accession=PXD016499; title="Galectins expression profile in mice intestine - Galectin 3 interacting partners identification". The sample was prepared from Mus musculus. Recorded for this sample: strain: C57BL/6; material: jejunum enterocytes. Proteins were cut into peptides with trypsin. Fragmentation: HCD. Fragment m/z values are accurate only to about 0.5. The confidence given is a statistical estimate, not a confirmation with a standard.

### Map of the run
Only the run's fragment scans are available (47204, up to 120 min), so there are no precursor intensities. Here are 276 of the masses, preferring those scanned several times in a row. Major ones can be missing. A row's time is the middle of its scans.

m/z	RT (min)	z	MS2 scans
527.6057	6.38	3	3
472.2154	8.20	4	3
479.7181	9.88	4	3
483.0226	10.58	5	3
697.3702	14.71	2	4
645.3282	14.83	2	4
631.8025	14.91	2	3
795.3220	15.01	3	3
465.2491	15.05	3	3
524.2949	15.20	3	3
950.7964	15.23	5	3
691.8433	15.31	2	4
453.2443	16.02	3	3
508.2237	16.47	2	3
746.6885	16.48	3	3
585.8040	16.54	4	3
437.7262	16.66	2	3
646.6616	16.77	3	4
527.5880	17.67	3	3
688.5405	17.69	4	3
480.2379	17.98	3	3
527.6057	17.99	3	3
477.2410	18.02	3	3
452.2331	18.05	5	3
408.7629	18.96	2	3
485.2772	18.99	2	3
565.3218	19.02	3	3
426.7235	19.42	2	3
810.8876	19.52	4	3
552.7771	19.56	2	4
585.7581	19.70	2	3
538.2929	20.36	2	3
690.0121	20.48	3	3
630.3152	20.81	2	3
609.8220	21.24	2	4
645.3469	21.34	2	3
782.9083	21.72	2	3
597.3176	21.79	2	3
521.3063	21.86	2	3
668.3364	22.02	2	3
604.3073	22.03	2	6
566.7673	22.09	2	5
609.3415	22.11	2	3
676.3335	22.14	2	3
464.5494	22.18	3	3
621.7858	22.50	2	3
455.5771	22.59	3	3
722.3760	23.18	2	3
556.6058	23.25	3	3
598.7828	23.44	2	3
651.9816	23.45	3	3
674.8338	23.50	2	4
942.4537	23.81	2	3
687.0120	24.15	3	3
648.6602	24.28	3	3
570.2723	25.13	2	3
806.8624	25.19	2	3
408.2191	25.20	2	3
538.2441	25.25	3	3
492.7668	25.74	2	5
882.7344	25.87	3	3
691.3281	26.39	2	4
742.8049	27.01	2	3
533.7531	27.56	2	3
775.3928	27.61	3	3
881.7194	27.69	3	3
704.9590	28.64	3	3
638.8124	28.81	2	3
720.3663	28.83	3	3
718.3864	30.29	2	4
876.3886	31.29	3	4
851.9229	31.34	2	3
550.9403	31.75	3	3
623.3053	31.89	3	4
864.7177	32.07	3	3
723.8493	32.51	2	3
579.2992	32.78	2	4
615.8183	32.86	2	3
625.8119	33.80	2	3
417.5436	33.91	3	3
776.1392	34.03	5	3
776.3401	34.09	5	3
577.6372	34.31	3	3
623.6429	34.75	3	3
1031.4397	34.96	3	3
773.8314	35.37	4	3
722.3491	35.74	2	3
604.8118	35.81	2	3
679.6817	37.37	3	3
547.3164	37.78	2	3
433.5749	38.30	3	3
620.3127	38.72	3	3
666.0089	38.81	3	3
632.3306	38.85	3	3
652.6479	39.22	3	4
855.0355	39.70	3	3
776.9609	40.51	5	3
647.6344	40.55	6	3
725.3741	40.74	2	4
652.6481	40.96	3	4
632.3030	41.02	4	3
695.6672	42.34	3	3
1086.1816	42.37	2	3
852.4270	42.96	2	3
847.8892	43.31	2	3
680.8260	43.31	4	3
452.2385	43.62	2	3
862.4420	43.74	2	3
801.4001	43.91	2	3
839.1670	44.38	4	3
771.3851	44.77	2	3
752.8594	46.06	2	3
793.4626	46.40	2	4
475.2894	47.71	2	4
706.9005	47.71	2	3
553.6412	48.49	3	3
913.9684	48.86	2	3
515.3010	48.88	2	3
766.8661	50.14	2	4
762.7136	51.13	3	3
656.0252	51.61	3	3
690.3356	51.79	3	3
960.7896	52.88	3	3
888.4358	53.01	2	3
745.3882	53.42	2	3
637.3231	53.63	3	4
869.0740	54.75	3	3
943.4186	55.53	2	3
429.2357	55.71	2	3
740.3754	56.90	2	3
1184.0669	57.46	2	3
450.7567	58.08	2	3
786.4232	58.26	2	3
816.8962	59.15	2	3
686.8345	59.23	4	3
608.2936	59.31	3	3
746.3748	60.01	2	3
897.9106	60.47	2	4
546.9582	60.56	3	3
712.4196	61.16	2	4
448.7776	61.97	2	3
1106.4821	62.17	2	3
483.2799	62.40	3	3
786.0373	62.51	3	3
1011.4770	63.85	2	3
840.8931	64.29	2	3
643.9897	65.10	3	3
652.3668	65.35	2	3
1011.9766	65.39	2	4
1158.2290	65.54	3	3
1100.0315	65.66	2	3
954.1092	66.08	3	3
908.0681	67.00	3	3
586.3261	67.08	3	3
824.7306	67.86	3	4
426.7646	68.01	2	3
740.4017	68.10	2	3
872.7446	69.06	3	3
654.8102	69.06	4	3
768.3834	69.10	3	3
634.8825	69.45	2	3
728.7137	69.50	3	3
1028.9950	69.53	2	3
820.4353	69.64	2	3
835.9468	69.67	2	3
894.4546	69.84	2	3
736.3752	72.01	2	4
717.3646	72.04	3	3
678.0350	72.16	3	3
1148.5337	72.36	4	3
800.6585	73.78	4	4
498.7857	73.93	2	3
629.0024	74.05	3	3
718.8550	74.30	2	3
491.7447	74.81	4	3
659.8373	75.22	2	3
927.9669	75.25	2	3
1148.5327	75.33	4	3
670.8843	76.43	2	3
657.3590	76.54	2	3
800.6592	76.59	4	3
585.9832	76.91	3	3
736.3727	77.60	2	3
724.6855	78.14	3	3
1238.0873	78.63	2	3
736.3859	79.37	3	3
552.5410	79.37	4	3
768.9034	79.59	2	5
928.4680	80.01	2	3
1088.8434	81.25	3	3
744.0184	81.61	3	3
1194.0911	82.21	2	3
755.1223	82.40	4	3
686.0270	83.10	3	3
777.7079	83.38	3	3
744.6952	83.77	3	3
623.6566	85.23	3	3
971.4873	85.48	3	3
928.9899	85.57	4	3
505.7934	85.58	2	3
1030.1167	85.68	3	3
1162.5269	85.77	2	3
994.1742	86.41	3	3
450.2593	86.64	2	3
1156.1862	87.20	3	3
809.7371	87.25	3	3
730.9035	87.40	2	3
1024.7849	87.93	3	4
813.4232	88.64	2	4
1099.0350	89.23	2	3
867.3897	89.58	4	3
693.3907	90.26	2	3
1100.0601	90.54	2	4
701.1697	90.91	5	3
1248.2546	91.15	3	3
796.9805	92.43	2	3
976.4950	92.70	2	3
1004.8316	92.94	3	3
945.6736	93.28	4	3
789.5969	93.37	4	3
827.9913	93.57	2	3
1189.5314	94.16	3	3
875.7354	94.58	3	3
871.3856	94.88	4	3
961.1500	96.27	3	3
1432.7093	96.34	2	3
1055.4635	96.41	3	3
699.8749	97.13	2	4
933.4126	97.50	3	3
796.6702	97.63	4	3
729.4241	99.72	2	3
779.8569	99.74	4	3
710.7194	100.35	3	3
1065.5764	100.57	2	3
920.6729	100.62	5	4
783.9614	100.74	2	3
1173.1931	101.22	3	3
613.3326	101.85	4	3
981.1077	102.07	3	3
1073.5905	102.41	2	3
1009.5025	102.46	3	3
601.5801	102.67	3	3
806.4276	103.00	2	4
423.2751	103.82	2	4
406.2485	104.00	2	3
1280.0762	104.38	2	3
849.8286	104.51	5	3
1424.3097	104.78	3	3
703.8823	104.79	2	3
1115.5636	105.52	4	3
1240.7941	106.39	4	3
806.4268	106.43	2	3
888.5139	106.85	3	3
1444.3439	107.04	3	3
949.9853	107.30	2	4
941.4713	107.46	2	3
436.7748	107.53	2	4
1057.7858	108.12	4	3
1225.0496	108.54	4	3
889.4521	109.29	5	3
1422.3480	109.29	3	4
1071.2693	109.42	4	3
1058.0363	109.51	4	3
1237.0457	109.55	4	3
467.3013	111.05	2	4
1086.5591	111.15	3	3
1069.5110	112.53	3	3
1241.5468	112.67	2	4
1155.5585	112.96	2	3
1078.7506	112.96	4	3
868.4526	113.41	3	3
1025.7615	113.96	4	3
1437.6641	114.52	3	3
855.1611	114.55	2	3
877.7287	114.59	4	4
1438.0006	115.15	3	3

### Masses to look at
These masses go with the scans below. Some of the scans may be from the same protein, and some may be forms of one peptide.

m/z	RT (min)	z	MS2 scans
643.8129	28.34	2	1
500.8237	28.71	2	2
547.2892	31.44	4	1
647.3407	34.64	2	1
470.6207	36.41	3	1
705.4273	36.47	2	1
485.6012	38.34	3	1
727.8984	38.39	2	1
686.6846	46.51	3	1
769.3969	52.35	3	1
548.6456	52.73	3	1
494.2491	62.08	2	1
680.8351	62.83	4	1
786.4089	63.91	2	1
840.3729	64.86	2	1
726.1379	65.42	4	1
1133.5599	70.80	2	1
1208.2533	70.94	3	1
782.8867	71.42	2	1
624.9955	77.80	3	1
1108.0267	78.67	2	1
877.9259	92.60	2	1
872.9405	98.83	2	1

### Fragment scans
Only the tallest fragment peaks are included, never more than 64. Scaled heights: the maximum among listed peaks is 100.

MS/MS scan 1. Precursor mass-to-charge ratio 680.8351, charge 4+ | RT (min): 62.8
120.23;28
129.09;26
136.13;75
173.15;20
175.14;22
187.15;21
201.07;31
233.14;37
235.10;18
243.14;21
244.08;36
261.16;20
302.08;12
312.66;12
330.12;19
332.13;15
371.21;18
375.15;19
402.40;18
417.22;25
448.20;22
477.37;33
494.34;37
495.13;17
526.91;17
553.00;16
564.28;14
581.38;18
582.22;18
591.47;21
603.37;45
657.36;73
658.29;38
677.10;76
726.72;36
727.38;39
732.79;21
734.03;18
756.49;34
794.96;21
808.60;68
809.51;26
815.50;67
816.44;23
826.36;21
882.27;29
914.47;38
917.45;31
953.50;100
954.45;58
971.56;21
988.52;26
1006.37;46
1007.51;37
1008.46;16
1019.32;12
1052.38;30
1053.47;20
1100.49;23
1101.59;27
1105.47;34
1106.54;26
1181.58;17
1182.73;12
Interpretation: HGGELYFSDVYASLEVPEDIKSHK - highly likely, 90%
Protein: Arsenite methyltransferase (As3mt, Q91WU5)
Annotated peaks: 129.09 y1-H2O; 136.13 Y immonium; 371.21 y3; 477.37 y8^2; 494.34 b5; 526.91 y9^2; 591.47 y10^2; 657.36 b6; 658.29 b6 iso1; 726.72 y13^2; 727.38 y6; 808.60 y14^2; 953.50 y8; 954.45 y8 iso1; 988.52 b18-H2O^2 or b9-H2O; 1006.37 b9; 1007.51 b9 iso1; 1052.38 y9; 1053.47 y9 iso1; 1105.47 b10; 1106.54 b10 iso1; 1181.58 y10; 1182.73 y10 iso1

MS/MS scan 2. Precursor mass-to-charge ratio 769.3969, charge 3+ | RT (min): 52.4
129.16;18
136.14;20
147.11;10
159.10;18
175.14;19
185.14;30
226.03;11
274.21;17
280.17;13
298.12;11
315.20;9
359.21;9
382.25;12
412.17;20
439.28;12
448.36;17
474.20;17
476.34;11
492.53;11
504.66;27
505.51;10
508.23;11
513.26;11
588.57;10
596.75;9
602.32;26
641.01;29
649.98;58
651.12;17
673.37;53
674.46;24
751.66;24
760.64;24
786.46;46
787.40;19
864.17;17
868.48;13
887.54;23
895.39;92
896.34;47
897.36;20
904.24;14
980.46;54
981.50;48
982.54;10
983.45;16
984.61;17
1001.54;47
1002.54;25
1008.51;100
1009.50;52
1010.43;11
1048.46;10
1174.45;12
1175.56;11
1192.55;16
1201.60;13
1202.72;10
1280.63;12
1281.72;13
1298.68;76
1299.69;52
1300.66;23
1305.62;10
Interpretation: RSTYEGSNIPSINTLAQAEVR - almost certain, 99%
Protein: Hepatocyte nuclear factor 4-gamma (Hnf4g, Q9WUU6)
Annotated peaks: 129.16 a1; 136.14 Y immonium; 175.14 y1; 274.21 y2; 448.36 b8^2; 474.20 y4; 504.66 b9^2; 508.23 b4; 596.75 b11^2; 602.32 y5; 641.01 y12-H2O^2; 649.98 y12^2; 673.37 y6; 674.46 y6 iso1; 786.46 y7; 787.40 y7 iso1; 887.54 y8; 895.39 b8; 896.34 b8 iso1; 980.46 a9; 1001.54 y9; 1002.54 y9 iso1; 1008.51 b9; 1009.50 b9 iso1; 1192.55 b11; 1201.60 y11; 1202.72 y11 iso1; 1281.72 y12-NH3; 1298.68 y12; 1299.69 y12 iso1; 1305.62 b12

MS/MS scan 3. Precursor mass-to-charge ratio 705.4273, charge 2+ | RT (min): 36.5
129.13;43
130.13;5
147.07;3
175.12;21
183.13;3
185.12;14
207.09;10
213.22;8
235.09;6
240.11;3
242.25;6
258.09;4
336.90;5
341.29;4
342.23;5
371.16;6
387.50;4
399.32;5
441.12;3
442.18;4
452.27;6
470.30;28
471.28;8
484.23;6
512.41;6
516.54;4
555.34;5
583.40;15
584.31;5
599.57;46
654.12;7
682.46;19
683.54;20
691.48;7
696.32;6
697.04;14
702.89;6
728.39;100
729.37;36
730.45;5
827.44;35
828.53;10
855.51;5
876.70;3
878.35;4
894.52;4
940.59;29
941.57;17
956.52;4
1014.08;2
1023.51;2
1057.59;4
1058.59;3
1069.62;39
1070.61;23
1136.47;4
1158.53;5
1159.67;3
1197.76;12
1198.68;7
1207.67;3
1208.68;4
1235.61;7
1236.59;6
Interpretation: VLKELVPQNLTR - almost certain, 99%
Protein: Unconventional myosin-VIIb (Myo7b, Q99MZ6)
Annotated peaks: 175.12 y1; 185.12 a2; 213.22 b2; 258.09 y2-H2O; 341.29 b3; 371.16 y3-H2O; 452.27 b4-H2O; 470.30 b4; 471.28 b4 iso1; 555.34 a5; 583.40 b5; 584.31 b5 iso1; 599.57 y10^2; 682.46 b6; 728.39 y6; 729.37 y6 iso1; 827.44 y7; 828.53 y7 iso1; 940.59 y8; 941.57 y8 iso1; 1069.62 y9; 1070.61 y9 iso1; 1197.76 y10; 1198.68 y10 iso1; 1235.61 b11; 1236.59 b11 iso1

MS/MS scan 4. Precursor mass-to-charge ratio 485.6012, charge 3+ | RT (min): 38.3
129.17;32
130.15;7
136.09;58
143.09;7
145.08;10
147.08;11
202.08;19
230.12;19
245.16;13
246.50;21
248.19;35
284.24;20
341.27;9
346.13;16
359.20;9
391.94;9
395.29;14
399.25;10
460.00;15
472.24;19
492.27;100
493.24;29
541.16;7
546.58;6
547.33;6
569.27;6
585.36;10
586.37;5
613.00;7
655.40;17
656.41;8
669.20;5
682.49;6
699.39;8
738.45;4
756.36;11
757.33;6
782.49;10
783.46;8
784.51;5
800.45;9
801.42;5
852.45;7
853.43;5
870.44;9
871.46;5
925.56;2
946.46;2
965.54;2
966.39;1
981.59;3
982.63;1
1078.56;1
Interpretation: TKELLNTYPFTK - almost certain, 99%
Protein: Unconventional myosin-VIIb (Myo7b, Q99MZ6)
Annotated peaks: 129.17 y1-H2O; 136.09 Y immonium; 147.08 y1; 202.08 a2; 230.12 b2; 248.19 y2; 341.27 b6-H2O^2 or b3-H2O; 359.20 b3; 391.94 b7-H2O^2; 395.29 y3; 472.24 b4; 492.27 y4; 493.24 y4 iso1; 585.36 b5; 655.40 y5; 656.41 y5 iso1; 699.39 b6; 738.45 y6-H2O; 756.36 y6; 757.33 y6 iso1; 782.49 b7-H2O; 800.45 b7; 801.42 b7 iso1; 852.45 y7-H2O; 870.44 y7; 871.46 y7 iso1; 946.46 b8-NH3; 965.54 y8-H2O; 966.39 y8-H2O iso1

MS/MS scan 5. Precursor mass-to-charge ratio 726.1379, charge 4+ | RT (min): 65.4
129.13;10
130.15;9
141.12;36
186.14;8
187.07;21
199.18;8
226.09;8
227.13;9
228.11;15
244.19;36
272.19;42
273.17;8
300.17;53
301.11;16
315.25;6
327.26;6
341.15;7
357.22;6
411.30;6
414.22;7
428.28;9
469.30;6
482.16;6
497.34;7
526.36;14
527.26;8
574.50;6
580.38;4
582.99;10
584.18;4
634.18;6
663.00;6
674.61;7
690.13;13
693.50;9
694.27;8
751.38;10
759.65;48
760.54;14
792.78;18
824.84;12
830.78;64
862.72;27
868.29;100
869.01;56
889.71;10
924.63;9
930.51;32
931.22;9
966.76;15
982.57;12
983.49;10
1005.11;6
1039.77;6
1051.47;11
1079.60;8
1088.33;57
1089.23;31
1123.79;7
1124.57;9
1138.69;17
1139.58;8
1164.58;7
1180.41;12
Interpretation: LWLNVTPGKDVNADTILHYHQELPK - almost certain, 99%
Protein: Unconventional myosin-VIIb (Myo7b, Q99MZ6)
Annotated peaks: 129.13 y1-H2O; 226.09 y2-H2O; 227.13 y2-NH3; 244.19 y2; 272.19 a2; 300.17 b2; 357.22 y3; 469.30 y4-NH3; 526.36 y8^2; 582.99 y9^2; 674.61 y17^3; 690.13 y11^2; 693.50 y18^3; 751.38 y6; 759.65 y20^3; 792.78 y21^3; 830.78 y22^3; 868.29 y23^3; 889.71 y15^2; 930.51 y24^3; 1039.77 y18^2; 1051.47 y8; 1088.33 y19^2; 1124.57 b10; 1138.69 y20^2; 1164.58 y9

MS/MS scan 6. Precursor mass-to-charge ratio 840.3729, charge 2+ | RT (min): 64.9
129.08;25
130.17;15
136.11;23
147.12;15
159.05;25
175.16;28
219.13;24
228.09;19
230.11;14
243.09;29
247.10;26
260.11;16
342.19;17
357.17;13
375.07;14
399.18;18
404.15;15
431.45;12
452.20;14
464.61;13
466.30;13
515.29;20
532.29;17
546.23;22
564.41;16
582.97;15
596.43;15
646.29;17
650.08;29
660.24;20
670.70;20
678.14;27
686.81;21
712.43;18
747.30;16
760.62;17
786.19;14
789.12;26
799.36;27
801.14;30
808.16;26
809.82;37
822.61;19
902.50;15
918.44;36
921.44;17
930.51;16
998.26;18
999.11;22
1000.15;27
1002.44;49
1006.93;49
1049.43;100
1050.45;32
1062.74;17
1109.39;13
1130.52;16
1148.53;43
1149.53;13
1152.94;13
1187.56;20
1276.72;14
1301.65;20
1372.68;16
Interpretation: SAMNQVMEELENER - almost certain, 99%
Protein: F-BAR and double SH3 domains protein 2 (Fchsd2, Q3USJ8)
Annotated peaks: 159.05 b2; 175.16 y1; 404.15 b4; 515.29 b5-NH3; 532.29 b5; 660.24 y5; 918.44 y7; 1002.44 b9-H2O; 1049.43 y8; 1050.45 y8 iso1; 1130.52 y9-H2O; 1148.53 y9; 1149.53 y9 iso1; 1276.72 y10

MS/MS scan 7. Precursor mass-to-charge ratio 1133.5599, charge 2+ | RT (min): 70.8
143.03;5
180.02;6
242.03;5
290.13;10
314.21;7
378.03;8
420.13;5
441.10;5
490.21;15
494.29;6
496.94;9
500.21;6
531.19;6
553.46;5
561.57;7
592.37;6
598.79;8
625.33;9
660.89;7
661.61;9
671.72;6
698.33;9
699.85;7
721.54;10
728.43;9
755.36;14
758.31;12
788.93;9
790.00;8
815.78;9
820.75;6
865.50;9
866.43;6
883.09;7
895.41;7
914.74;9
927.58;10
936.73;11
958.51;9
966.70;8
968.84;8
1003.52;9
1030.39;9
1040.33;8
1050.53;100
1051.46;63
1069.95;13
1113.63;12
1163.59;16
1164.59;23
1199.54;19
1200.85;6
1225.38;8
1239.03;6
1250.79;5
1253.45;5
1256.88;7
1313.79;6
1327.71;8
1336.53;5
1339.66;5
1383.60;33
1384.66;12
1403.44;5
Interpretation: GTGLGQQLQGYIPSNYVAEDR - highly likely, 90%
Protein: Tyrosine-protein kinase FRK (Frk, Q922K9)
Annotated peaks: 290.13 y2; 490.21 y4; 625.33 b7-NH3; 755.36 b8; 865.50 b9-H2O; 1050.53 y9; 1051.46 y9 iso1; 1163.59 y10; 1199.54 b12-NH3; 1313.79 b13; 1383.60 y12; 1384.66 y12 iso1

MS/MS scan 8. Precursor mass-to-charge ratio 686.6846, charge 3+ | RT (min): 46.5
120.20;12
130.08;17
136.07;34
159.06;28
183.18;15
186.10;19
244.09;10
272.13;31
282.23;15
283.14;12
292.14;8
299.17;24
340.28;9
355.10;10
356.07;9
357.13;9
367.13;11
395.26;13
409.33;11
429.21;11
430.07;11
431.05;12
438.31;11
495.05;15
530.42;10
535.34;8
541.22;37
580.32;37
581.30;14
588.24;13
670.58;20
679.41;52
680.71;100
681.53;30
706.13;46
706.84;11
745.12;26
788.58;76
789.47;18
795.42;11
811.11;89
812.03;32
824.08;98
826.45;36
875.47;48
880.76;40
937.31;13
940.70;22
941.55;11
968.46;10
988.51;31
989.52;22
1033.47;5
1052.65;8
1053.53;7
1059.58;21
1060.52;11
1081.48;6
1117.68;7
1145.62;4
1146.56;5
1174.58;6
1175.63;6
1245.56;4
Interpretation: QGLLASENWALGQNDRTGK - almost certain, 99%
Protein: Unconventional myosin-VIIb (Myo7b, Q99MZ6)
Annotated peaks: 130.08 y1-NH3; 159.06 W immonium; 186.10 b2; 282.23 b3-NH3; 299.17 b3; 395.26 b4-NH3; 438.31 y8^2; 495.05 y9^2; 530.42 y10^2; 745.12 y13^2; 788.58 y14^2; 795.42 b8-H2O; 824.08 y15^2; 875.47 y8; 880.76 y16^2; 937.31 y17^2; 988.51 y9; 989.52 y9 iso1; 1052.65 b10-H2O; 1059.58 y10; 1060.52 y10 iso1; 1245.56 y11

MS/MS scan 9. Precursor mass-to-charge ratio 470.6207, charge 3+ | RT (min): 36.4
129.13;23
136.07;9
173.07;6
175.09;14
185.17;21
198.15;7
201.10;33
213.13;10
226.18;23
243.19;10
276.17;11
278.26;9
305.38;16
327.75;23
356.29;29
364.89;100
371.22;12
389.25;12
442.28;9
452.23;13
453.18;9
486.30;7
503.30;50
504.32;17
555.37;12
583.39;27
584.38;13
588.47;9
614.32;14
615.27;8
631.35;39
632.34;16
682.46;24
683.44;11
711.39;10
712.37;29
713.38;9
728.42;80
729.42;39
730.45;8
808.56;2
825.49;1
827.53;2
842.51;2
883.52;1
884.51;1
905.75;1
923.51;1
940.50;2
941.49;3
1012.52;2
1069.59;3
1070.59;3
The same neutral mass as scan 3, in a different charge state and at about the same time. Shared peaks include that scan's b2, b5, b6, y1, y6, y7, y8 and y9.
Interpretation: VLKELVPQNLTR - almost certain, 99%
Protein: Unconventional myosin-VIIb (Myo7b, Q99MZ6)
Annotated peaks: 175.09 y1; 185.17 a2; 213.13 b2; 276.17 y2; 364.89 y6^2; 371.22 y3-H2O; 389.25 y3; 442.28 a4; 452.23 b4-H2O; 486.30 y4-NH3; 503.30 y4; 504.32 y4 iso1; 555.37 a5; 583.39 b5; 584.38 b5 iso1; 614.32 y5-NH3; 631.35 y5; 632.34 y5 iso1; 682.46 b6; 683.44 b6 iso1; 711.39 y6-NH3; 728.42 y6; 729.42 y6 iso1; 827.53 y7; 940.50 y8; 1069.59 y9

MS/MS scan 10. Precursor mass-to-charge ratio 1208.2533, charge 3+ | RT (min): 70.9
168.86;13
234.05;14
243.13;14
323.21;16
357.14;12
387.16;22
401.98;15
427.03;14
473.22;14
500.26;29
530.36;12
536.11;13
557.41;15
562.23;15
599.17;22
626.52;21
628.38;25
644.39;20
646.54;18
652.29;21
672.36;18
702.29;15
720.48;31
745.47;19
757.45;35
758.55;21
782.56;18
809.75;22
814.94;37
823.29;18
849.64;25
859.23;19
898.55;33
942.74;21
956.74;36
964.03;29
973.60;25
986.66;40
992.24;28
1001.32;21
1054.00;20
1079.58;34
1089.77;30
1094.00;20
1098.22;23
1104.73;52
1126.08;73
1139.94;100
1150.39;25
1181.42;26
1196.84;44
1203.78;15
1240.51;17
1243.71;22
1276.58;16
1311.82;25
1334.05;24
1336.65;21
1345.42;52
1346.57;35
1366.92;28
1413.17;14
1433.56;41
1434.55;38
Interpretation: IQDVGLMPM(ox)GGMVPGPVSAAAPASEAAEEEDVPKQK - more likely than not, 70%; or IQDVGLMPMGGM(ox)VPGPVSAAAPASEAAEEEDVPKQK - less likely, 15%
Protein: Large ribosomal subunit protein bL12m (Mrpl12, Q9DB15)
Annotated peaks (top candidate): 357.14 b3; 500.26 y4; 599.17 y5; 757.45 b7; 758.55 b7 iso1; 1001.32 b9; 1089.77 y33^3; 1126.08 b24^2; 1139.94 y23^2; 1243.71 y11; 1311.82 y27^2; 1345.42 b13; 1346.57 b13 iso1; 1433.56 y29^2

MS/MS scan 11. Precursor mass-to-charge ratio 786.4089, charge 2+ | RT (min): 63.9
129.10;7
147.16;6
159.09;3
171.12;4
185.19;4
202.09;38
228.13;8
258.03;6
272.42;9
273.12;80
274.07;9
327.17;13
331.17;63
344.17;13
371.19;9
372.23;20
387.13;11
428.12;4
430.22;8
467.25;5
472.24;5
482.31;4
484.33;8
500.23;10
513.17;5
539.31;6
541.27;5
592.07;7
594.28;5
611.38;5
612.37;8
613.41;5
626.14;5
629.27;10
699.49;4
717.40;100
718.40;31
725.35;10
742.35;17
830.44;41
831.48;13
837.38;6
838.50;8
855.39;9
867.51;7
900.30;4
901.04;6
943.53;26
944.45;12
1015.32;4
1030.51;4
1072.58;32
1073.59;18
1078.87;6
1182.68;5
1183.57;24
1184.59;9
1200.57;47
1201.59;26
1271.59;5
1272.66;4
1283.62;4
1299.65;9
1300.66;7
Interpretation: SNAVQELLPSCVPSK - highly likely, 90%
Protein: Unconventional myosin-VIIb (Myo7b, Q99MZ6)
Annotated peaks: 129.10 y1-H2O; 147.16 y1; 185.19 b2-NH3; 202.09 b2; 273.12 b3; 331.17 y3; 344.17 a4; 372.23 b4; 430.22 y4; 482.31 b5-H2O; 500.23 b5; 611.38 b6-H2O; 612.37 b6-NH3; 629.27 b6; 717.40 y7; 718.40 y7 iso1; 725.35 b7-NH3; 742.35 b7; 830.44 y8; 831.48 y8 iso1; 837.38 b8-H2O; 838.50 b8-NH3; 855.39 b8; 943.53 y9; 944.45 y9 iso1; 1072.58 y10; 1073.59 y10 iso1; 1182.68 y11-H2O; 1183.57 y11-NH3; 1184.59 y11-NH3 iso1; 1200.57 y11; 1201.59 y11 iso1; 1299.65 y12; 1300.66 y12 iso1

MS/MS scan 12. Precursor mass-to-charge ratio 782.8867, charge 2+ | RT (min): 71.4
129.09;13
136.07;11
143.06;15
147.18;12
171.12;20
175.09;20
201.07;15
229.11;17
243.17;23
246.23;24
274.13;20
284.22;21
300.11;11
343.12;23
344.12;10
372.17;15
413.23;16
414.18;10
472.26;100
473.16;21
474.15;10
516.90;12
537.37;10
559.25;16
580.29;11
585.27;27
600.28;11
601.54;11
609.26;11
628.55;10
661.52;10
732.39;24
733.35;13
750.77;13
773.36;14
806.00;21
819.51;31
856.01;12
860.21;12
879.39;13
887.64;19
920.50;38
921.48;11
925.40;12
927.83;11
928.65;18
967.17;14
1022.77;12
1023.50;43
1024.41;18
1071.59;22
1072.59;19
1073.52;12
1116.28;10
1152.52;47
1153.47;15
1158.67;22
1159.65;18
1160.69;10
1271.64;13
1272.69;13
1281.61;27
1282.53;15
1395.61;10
Interpretation: AVLEECTSFIPEAR - highly likely, 90%
Protein: UMP-CMP kinase 2, mitochondrial (Cmpk2, Q3U5Q7)
Annotated peaks: 143.06 a2; 171.12 b2; 175.09 y1; 229.11 y2-NH3; 246.23 y2; 284.22 b3; 413.23 b4; 472.26 y4; 473.16 y4 iso1; 585.27 y5; 732.39 y6; 733.35 y6 iso1; 819.51 y7; 920.50 y8; 921.48 y8 iso1; 1023.50 y9; 1024.41 y9 iso1; 1152.52 y10; 1153.47 y10 iso1; 1281.61 y11; 1282.53 y11 iso1

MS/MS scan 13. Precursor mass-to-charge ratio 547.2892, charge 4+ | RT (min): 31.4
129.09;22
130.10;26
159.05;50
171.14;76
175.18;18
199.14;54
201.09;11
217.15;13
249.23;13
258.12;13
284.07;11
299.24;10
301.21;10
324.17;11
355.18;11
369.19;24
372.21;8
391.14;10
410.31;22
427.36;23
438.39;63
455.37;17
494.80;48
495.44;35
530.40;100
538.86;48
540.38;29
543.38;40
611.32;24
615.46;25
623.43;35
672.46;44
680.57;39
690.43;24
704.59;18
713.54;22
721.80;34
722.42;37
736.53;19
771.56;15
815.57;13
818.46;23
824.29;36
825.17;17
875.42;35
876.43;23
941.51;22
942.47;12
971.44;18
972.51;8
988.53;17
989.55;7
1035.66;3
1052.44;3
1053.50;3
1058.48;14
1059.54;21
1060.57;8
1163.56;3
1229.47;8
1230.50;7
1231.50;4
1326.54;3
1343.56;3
Relative to scan 8, the neutral mass is about 128.10 Da heavier. Recurring here: that scan's y8, y8^2, y9, y9^2, y10, y10^2 and y15^2. Moved by the same mass: scan 8's b3 to 427.36 (b4 here).
Interpretation: KQGLLASENWALGQNDRTGK - almost certain, 99%
Protein: Unconventional myosin-VIIb (Myo7b, Q99MZ6)
Annotated peaks: 129.09 y1-H2O or b2^2; 130.10 y1-NH3; 159.05 W immonium; 427.36 b4; 438.39 y8^2; 494.80 y9^2; 530.40 y10^2; 540.38 b5; 611.32 b6; 623.43 y11^2; 680.57 y12^2; 690.43 y6; 818.46 y7; 824.29 y15^2; 875.42 y8; 876.43 y8 iso1; 941.51 b9 or b17^2; 971.44 y9-NH3; 972.51 y9-NH3 iso1; 988.53 y9; 989.55 y9 iso1; 1059.54 y10; 1060.57 y10 iso1

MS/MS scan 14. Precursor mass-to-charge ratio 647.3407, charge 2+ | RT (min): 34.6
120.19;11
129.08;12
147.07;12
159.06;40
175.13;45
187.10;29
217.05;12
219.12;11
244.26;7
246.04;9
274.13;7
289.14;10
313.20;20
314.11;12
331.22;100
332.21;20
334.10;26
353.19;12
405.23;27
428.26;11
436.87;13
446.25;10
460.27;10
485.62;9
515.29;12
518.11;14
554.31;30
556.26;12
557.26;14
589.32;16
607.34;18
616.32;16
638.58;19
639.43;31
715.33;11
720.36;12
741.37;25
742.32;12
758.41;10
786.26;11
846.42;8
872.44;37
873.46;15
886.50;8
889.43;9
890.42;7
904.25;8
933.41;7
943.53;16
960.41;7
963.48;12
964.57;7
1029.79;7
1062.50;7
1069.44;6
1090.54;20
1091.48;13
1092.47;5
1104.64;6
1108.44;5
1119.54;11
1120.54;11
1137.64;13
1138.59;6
Interpretation: SVFAMALQDRR - almost certain, 99%
Protein: Unconventional myosin-VIIb (Myo7b, Q99MZ6)
Annotated peaks: 120.19 F immonium; 159.06 a2; 175.13 y1; 187.10 b2; 313.20 y2-H2O; 331.22 y2; 334.10 b3; 405.23 b4; 428.26 y3-H2O; 446.25 y3; 554.31 y9^2; 556.26 y4-H2O; 557.26 y4-NH3; 589.32 b6-H2O; 607.34 b6; 638.58 precursor-H2O^2; 720.36 b7; 741.37 y6-NH3; 742.32 y6-NH3 iso1; 758.41 y6; 872.44 y7-NH3; 873.46 y7-NH3 iso1; 889.43 y7; 960.41 y8; 963.48 b9; 964.57 b9 iso1; 1090.54 y9-NH3; 1091.48 y9-NH3 iso1; 1119.54 b10

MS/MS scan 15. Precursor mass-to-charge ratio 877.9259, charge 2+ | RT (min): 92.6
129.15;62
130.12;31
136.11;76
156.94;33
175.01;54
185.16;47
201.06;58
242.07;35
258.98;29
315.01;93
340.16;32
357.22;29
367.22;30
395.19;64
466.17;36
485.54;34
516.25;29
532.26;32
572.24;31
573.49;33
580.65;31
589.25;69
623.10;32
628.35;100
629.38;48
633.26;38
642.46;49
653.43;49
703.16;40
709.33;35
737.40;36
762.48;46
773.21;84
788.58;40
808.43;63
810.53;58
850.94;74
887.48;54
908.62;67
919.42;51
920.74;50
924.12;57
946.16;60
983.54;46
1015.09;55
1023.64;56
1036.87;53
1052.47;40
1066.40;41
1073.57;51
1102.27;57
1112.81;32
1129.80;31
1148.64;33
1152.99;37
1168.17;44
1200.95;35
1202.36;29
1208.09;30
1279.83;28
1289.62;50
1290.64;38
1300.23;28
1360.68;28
Interpretation: (pyro)-QGLLASENWALGQNDR - almost certain, 99%
Protein: Unconventional myosin-VIIb (Myo7b, Q99MZ6)
Annotated peaks: 175.01 y1; 395.19 b4; 466.17 b5; 532.26 y4; 589.25 y5; 737.40 y13^2; 773.21 y7; 1073.57 y9; 1202.36 y10; 1289.62 y11; 1290.64 y11 iso1; 1360.68 y12

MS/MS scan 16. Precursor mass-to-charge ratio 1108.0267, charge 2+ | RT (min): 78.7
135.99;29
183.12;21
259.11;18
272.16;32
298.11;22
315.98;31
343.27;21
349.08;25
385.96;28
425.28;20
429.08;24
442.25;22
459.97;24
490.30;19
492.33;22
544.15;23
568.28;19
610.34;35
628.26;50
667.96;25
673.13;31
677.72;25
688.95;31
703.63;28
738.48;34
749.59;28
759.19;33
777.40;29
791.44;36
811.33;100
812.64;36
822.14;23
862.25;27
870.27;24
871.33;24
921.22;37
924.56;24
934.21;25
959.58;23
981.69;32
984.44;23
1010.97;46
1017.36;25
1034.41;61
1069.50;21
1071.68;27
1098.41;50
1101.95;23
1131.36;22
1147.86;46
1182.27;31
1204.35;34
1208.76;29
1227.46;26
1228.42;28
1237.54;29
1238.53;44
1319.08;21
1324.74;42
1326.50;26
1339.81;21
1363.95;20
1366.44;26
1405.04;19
Interpretation: VSEIIMESVESSLPSDYSSR - almost certain, 99%
Protein: Protein mono-ADP-ribosyltransferase PARP4 (Parp4, E9PYK3)
Annotated peaks: 135.99 Y immonium; 298.11 b3-H2O; 315.98 b3; 349.08 y3; 429.08 b4; 673.13 b6; 811.33 y7; 871.33 b8-H2O; 1098.41 y10; 1204.35 b11; 1227.46 y11; 1326.50 y12

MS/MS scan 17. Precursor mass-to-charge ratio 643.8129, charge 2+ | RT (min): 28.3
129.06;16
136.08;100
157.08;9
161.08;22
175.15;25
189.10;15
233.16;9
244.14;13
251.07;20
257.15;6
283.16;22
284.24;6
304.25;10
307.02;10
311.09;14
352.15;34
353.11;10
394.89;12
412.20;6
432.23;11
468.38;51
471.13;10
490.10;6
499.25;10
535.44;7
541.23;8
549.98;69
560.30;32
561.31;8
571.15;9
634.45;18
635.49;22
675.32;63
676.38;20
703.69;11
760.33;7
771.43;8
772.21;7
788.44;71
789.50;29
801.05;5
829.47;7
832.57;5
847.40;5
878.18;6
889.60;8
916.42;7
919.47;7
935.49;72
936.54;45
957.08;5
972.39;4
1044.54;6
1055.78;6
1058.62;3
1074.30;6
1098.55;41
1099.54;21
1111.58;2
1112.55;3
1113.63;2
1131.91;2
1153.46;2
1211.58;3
Interpretation: GMYFLDQKER - almost certain, 99%
Protein: Unconventional myosin-VIIb (Myo7b, Q99MZ6)
Annotated peaks: 136.08 Y immonium; 157.08 y1-H2O; 161.08 a2; 175.15 y1; 189.10 b2; 304.25 y2; 352.15 b3; 353.11 b3 iso1; 394.89 y6^2; 432.23 y3; 468.38 y7^2; 471.13 a4; 499.25 b4; 549.98 y8^2; 560.30 y4; 561.31 y4 iso1; 675.32 y5; 676.38 y5 iso1; 771.43 y6-NH3; 788.44 y6; 789.50 y6 iso1; 935.49 y7; 936.54 y7 iso1; 1098.55 y8; 1099.54 y8 iso1; 1112.55 b9; 1113.63 b9 iso1; 1211.58 y9-H2O

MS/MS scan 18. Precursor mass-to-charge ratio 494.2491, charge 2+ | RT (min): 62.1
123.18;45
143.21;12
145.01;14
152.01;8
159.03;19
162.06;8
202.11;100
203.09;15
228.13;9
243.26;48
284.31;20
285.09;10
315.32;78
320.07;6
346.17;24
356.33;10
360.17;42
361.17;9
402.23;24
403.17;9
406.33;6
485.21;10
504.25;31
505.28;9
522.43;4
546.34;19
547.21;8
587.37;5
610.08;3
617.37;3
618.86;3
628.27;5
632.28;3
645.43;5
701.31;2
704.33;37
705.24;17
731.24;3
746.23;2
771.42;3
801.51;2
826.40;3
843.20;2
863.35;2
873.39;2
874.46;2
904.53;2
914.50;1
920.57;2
Interpretation: unassigned

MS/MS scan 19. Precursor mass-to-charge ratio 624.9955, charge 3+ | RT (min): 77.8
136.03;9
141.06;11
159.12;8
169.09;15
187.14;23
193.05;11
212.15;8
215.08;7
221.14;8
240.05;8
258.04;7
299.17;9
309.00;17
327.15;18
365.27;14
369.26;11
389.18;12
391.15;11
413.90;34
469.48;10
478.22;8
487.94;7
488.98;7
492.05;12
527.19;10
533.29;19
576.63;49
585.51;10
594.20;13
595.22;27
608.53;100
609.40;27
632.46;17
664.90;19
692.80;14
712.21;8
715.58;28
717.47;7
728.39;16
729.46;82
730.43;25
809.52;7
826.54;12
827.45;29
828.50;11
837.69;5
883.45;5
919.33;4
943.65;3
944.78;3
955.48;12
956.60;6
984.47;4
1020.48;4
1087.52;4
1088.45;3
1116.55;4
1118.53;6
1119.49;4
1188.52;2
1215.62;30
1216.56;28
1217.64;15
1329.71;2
Interpretation: EGASVTLPYQVFFMRK - almost certain, 99%
Protein: Unconventional myosin-VIIb (Myo7b, Q99MZ6)
Annotated peaks: 136.03 Y immonium; 159.12 a2; 169.09 b2-H2O; 187.14 b2; 240.05 b3-H2O; 258.04 b3; 327.15 b4-H2O; 369.26 b8-H2O^2; 478.22 y7^2; 527.19 b6-H2O; 608.53 y9^2; 664.90 y10^2; 715.58 y11^2; 728.39 y5; 809.52 y6-H2O; 827.45 y6; 828.50 y6 iso1; 955.48 y7; 956.60 y7 iso1; 1118.53 y8; 1119.49 y8 iso1; 1215.62 y9; 1216.56 y9 iso1

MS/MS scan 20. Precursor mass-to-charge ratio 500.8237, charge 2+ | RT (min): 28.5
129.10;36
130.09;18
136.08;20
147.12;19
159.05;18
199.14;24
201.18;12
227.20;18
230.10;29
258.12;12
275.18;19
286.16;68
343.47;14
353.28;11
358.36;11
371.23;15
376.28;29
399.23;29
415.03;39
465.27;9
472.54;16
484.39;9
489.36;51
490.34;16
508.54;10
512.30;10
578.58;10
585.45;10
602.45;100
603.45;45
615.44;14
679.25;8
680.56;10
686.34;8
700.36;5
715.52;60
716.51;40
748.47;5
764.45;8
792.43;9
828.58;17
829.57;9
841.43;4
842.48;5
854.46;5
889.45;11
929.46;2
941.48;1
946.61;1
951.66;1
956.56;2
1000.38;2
Interpretation: GDLLILTKK - almost certain, 99%
Protein: Unconventional myosin-VIIb (Myo7b, Q99MZ6)
Annotated peaks: 129.10 y1-H2O; 147.12 y1; 258.12 a3; 275.18 y2; 286.16 b3; 371.23 a4; 376.28 y3; 399.23 b4; 415.03 y7^2; 472.54 y8^2; 489.36 y4; 490.34 y4 iso1; 512.30 b5; 585.45 y5-NH3; 602.45 y5; 603.45 y5 iso1; 715.52 y6; 828.58 y7; 829.57 y7 iso1; 854.46 b8

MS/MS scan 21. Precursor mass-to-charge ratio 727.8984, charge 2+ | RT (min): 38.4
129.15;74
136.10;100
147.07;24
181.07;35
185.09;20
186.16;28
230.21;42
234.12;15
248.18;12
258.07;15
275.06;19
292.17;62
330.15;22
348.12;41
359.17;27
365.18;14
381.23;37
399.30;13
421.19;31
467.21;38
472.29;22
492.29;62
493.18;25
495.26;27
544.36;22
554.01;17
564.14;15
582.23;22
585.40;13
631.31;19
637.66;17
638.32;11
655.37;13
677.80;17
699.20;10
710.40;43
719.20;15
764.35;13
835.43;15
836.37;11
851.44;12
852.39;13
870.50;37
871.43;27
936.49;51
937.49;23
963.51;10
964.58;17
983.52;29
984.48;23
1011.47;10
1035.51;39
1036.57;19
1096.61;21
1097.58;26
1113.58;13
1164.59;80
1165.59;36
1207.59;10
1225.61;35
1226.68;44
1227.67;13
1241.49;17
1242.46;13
The same neutral mass as scan 4, in a different charge state and at about the same time. The peaks in common include that scan's b3, b4, b5, y1, y2, y4, y5 and y7.
Interpretation: TKELLNTYPFTK - almost certain, 99%
Protein: Unconventional myosin-VIIb (Myo7b, Q99MZ6)
Annotated peaks: 129.15 y1-H2O; 136.10 Y immonium; 147.07 y1; 230.21 b2; 248.18 y2; 359.17 b3; 472.29 b4; 492.29 y4; 493.18 y4 iso1; 585.40 b5; 638.32 y5-NH3; 655.37 y5; 852.39 y7-H2O; 870.50 y7; 963.51 b8; 983.52 y8; 984.48 y8 iso1; 1096.61 y9; 1207.59 b10; 1225.61 y10

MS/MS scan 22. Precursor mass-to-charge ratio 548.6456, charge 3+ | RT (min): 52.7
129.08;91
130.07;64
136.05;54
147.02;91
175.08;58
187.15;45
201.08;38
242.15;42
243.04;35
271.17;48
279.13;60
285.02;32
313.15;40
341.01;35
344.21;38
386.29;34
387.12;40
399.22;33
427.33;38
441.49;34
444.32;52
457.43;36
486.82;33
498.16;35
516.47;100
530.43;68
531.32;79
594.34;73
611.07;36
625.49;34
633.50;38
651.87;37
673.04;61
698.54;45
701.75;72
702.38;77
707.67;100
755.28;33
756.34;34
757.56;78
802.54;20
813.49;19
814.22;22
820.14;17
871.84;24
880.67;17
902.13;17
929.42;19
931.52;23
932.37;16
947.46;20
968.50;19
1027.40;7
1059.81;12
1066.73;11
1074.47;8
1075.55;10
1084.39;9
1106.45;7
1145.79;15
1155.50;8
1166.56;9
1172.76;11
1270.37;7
Interpretation: IQTELQETVKDLVK - almost certain, 98%
Protein: F-BAR and double SH3 domains protein 2 (Fchsd2, Q3USJ8)
Annotated peaks: 129.08 y1-H2O; 147.02 y1; 242.15 b2; 530.43 y9^2; 651.87 y11^2; 702.38 y12^2; 802.54 y7; 931.52 y8; 932.37 y8 iso1; 1059.81 y9; 1155.50 y10-NH3; 1172.76 y10

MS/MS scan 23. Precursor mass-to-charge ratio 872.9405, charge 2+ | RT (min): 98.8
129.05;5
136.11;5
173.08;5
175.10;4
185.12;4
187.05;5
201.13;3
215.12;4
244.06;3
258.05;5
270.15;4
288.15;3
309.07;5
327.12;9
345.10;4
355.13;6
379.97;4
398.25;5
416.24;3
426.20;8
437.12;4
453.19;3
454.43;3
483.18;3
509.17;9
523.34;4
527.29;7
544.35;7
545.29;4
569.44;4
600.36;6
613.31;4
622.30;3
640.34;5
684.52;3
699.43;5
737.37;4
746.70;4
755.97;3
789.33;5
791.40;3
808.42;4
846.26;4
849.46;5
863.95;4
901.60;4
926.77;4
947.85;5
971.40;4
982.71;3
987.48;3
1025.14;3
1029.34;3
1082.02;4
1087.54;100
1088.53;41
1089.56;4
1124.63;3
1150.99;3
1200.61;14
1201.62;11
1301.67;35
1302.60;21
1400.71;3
Against scan 19, this peptide measures about 128.10 Da lighter. The peaks in common include that scan's b2 and b3. Shifted by that mass, divided by the ion's charge: scan 19's y5 to 600.36 (y4 here), y6 to 699.43 (y5 here), y9 to 1087.54 (y8 here), y9^2 to 544.35 (y8^2 here).
Interpretation: EGASVTLPYQVFFMR - almost certain, 99%
Protein: Unconventional myosin-VIIb (Myo7b, Q99MZ6)
Annotated peaks: 136.11 Y immonium; 175.10 y1; 187.05 b2; 258.05 b3; 288.15 y2-H2O; 327.12 b4-H2O; 345.10 b4; 416.24 a5; 426.20 b5-H2O; 453.19 y3; 527.29 b6-H2O; 544.35 y8^2; 545.29 b6; 600.36 y4; 640.34 b7-H2O; 699.43 y5; 737.37 b8-H2O; 808.42 y14^2; 863.95 precursor-H2O^2; 1087.54 y8; 1088.53 y8 iso1; 1200.61 y9; 1201.62 y9 iso1; 1301.67 y10; 1302.60 y10 iso1; 1400.71 y11

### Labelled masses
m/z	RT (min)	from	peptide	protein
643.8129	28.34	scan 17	GMYFLDQKER	Myo7b
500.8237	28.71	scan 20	GDLLILTKK	Myo7b
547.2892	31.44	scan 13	KQGLLASENWALGQNDRTGK	Myo7b
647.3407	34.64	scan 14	SVFAMALQDRR	Myo7b
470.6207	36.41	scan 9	VLKELVPQNLTR	Myo7b
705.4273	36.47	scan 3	VLKELVPQNLTR	Myo7b
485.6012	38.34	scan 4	TKELLNTYPFTK	Myo7b
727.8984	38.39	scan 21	TKELLNTYPFTK	Myo7b
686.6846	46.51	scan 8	QGLLASENWALGQNDRTGK	Myo7b
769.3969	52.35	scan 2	RSTYEGSNIPSINTLAQAEVR	Hnf4g
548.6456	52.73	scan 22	IQTELQETVKDLVK	Fchsd2
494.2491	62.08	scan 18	unknown	-
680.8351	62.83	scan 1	HGGELYFSDVYASLEVPEDIKSHK	As3mt
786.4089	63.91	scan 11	SNAVQELLPSCVPSK	Myo7b
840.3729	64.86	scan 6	SAMNQVMEELENER	Fchsd2
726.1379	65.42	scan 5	LWLNVTPGKDVNADTILHYHQELPK	Myo7b
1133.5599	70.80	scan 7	GTGLGQQLQGYIPSNYVAEDR	Frk
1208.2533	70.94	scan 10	IQDVGLMPM(ox)GGMVPGPVSAAAPASEAAEEEDVPKQK (site uncertain)	Mrpl12
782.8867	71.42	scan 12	AVLEECTSFIPEAR	Cmpk2
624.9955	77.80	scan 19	EGASVTLPYQVFFMRK	Myo7b
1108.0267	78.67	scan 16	VSEIIMESVESSLPSDYSSR	Parp4
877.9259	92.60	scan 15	(pyro)-QGLLASENWALGQNDR	Myo7b
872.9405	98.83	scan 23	EGASVTLPYQVFFMR	Myo7b

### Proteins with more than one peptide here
- Scans 3, 4, 5, 8, 9, 11, 13, 14, 15, 17, 19, 20, 21 and 23: 12 peptides of Unconventional myosin-VIIb (Myo7b, Q99MZ6). These scans cover residues 1342-1356, 1432-1441, 1500-1510, 1523-1550, 1875-1915, 1953-1964 and 2039-2050 of its 2113 residues.
- Scans 6 and 22: 2 peptides of F-BAR and double SH3 domains protein 2 (Fchsd2, Q3USJ8). These scans cover residues 137-150 and 408-421 of its 740 residues.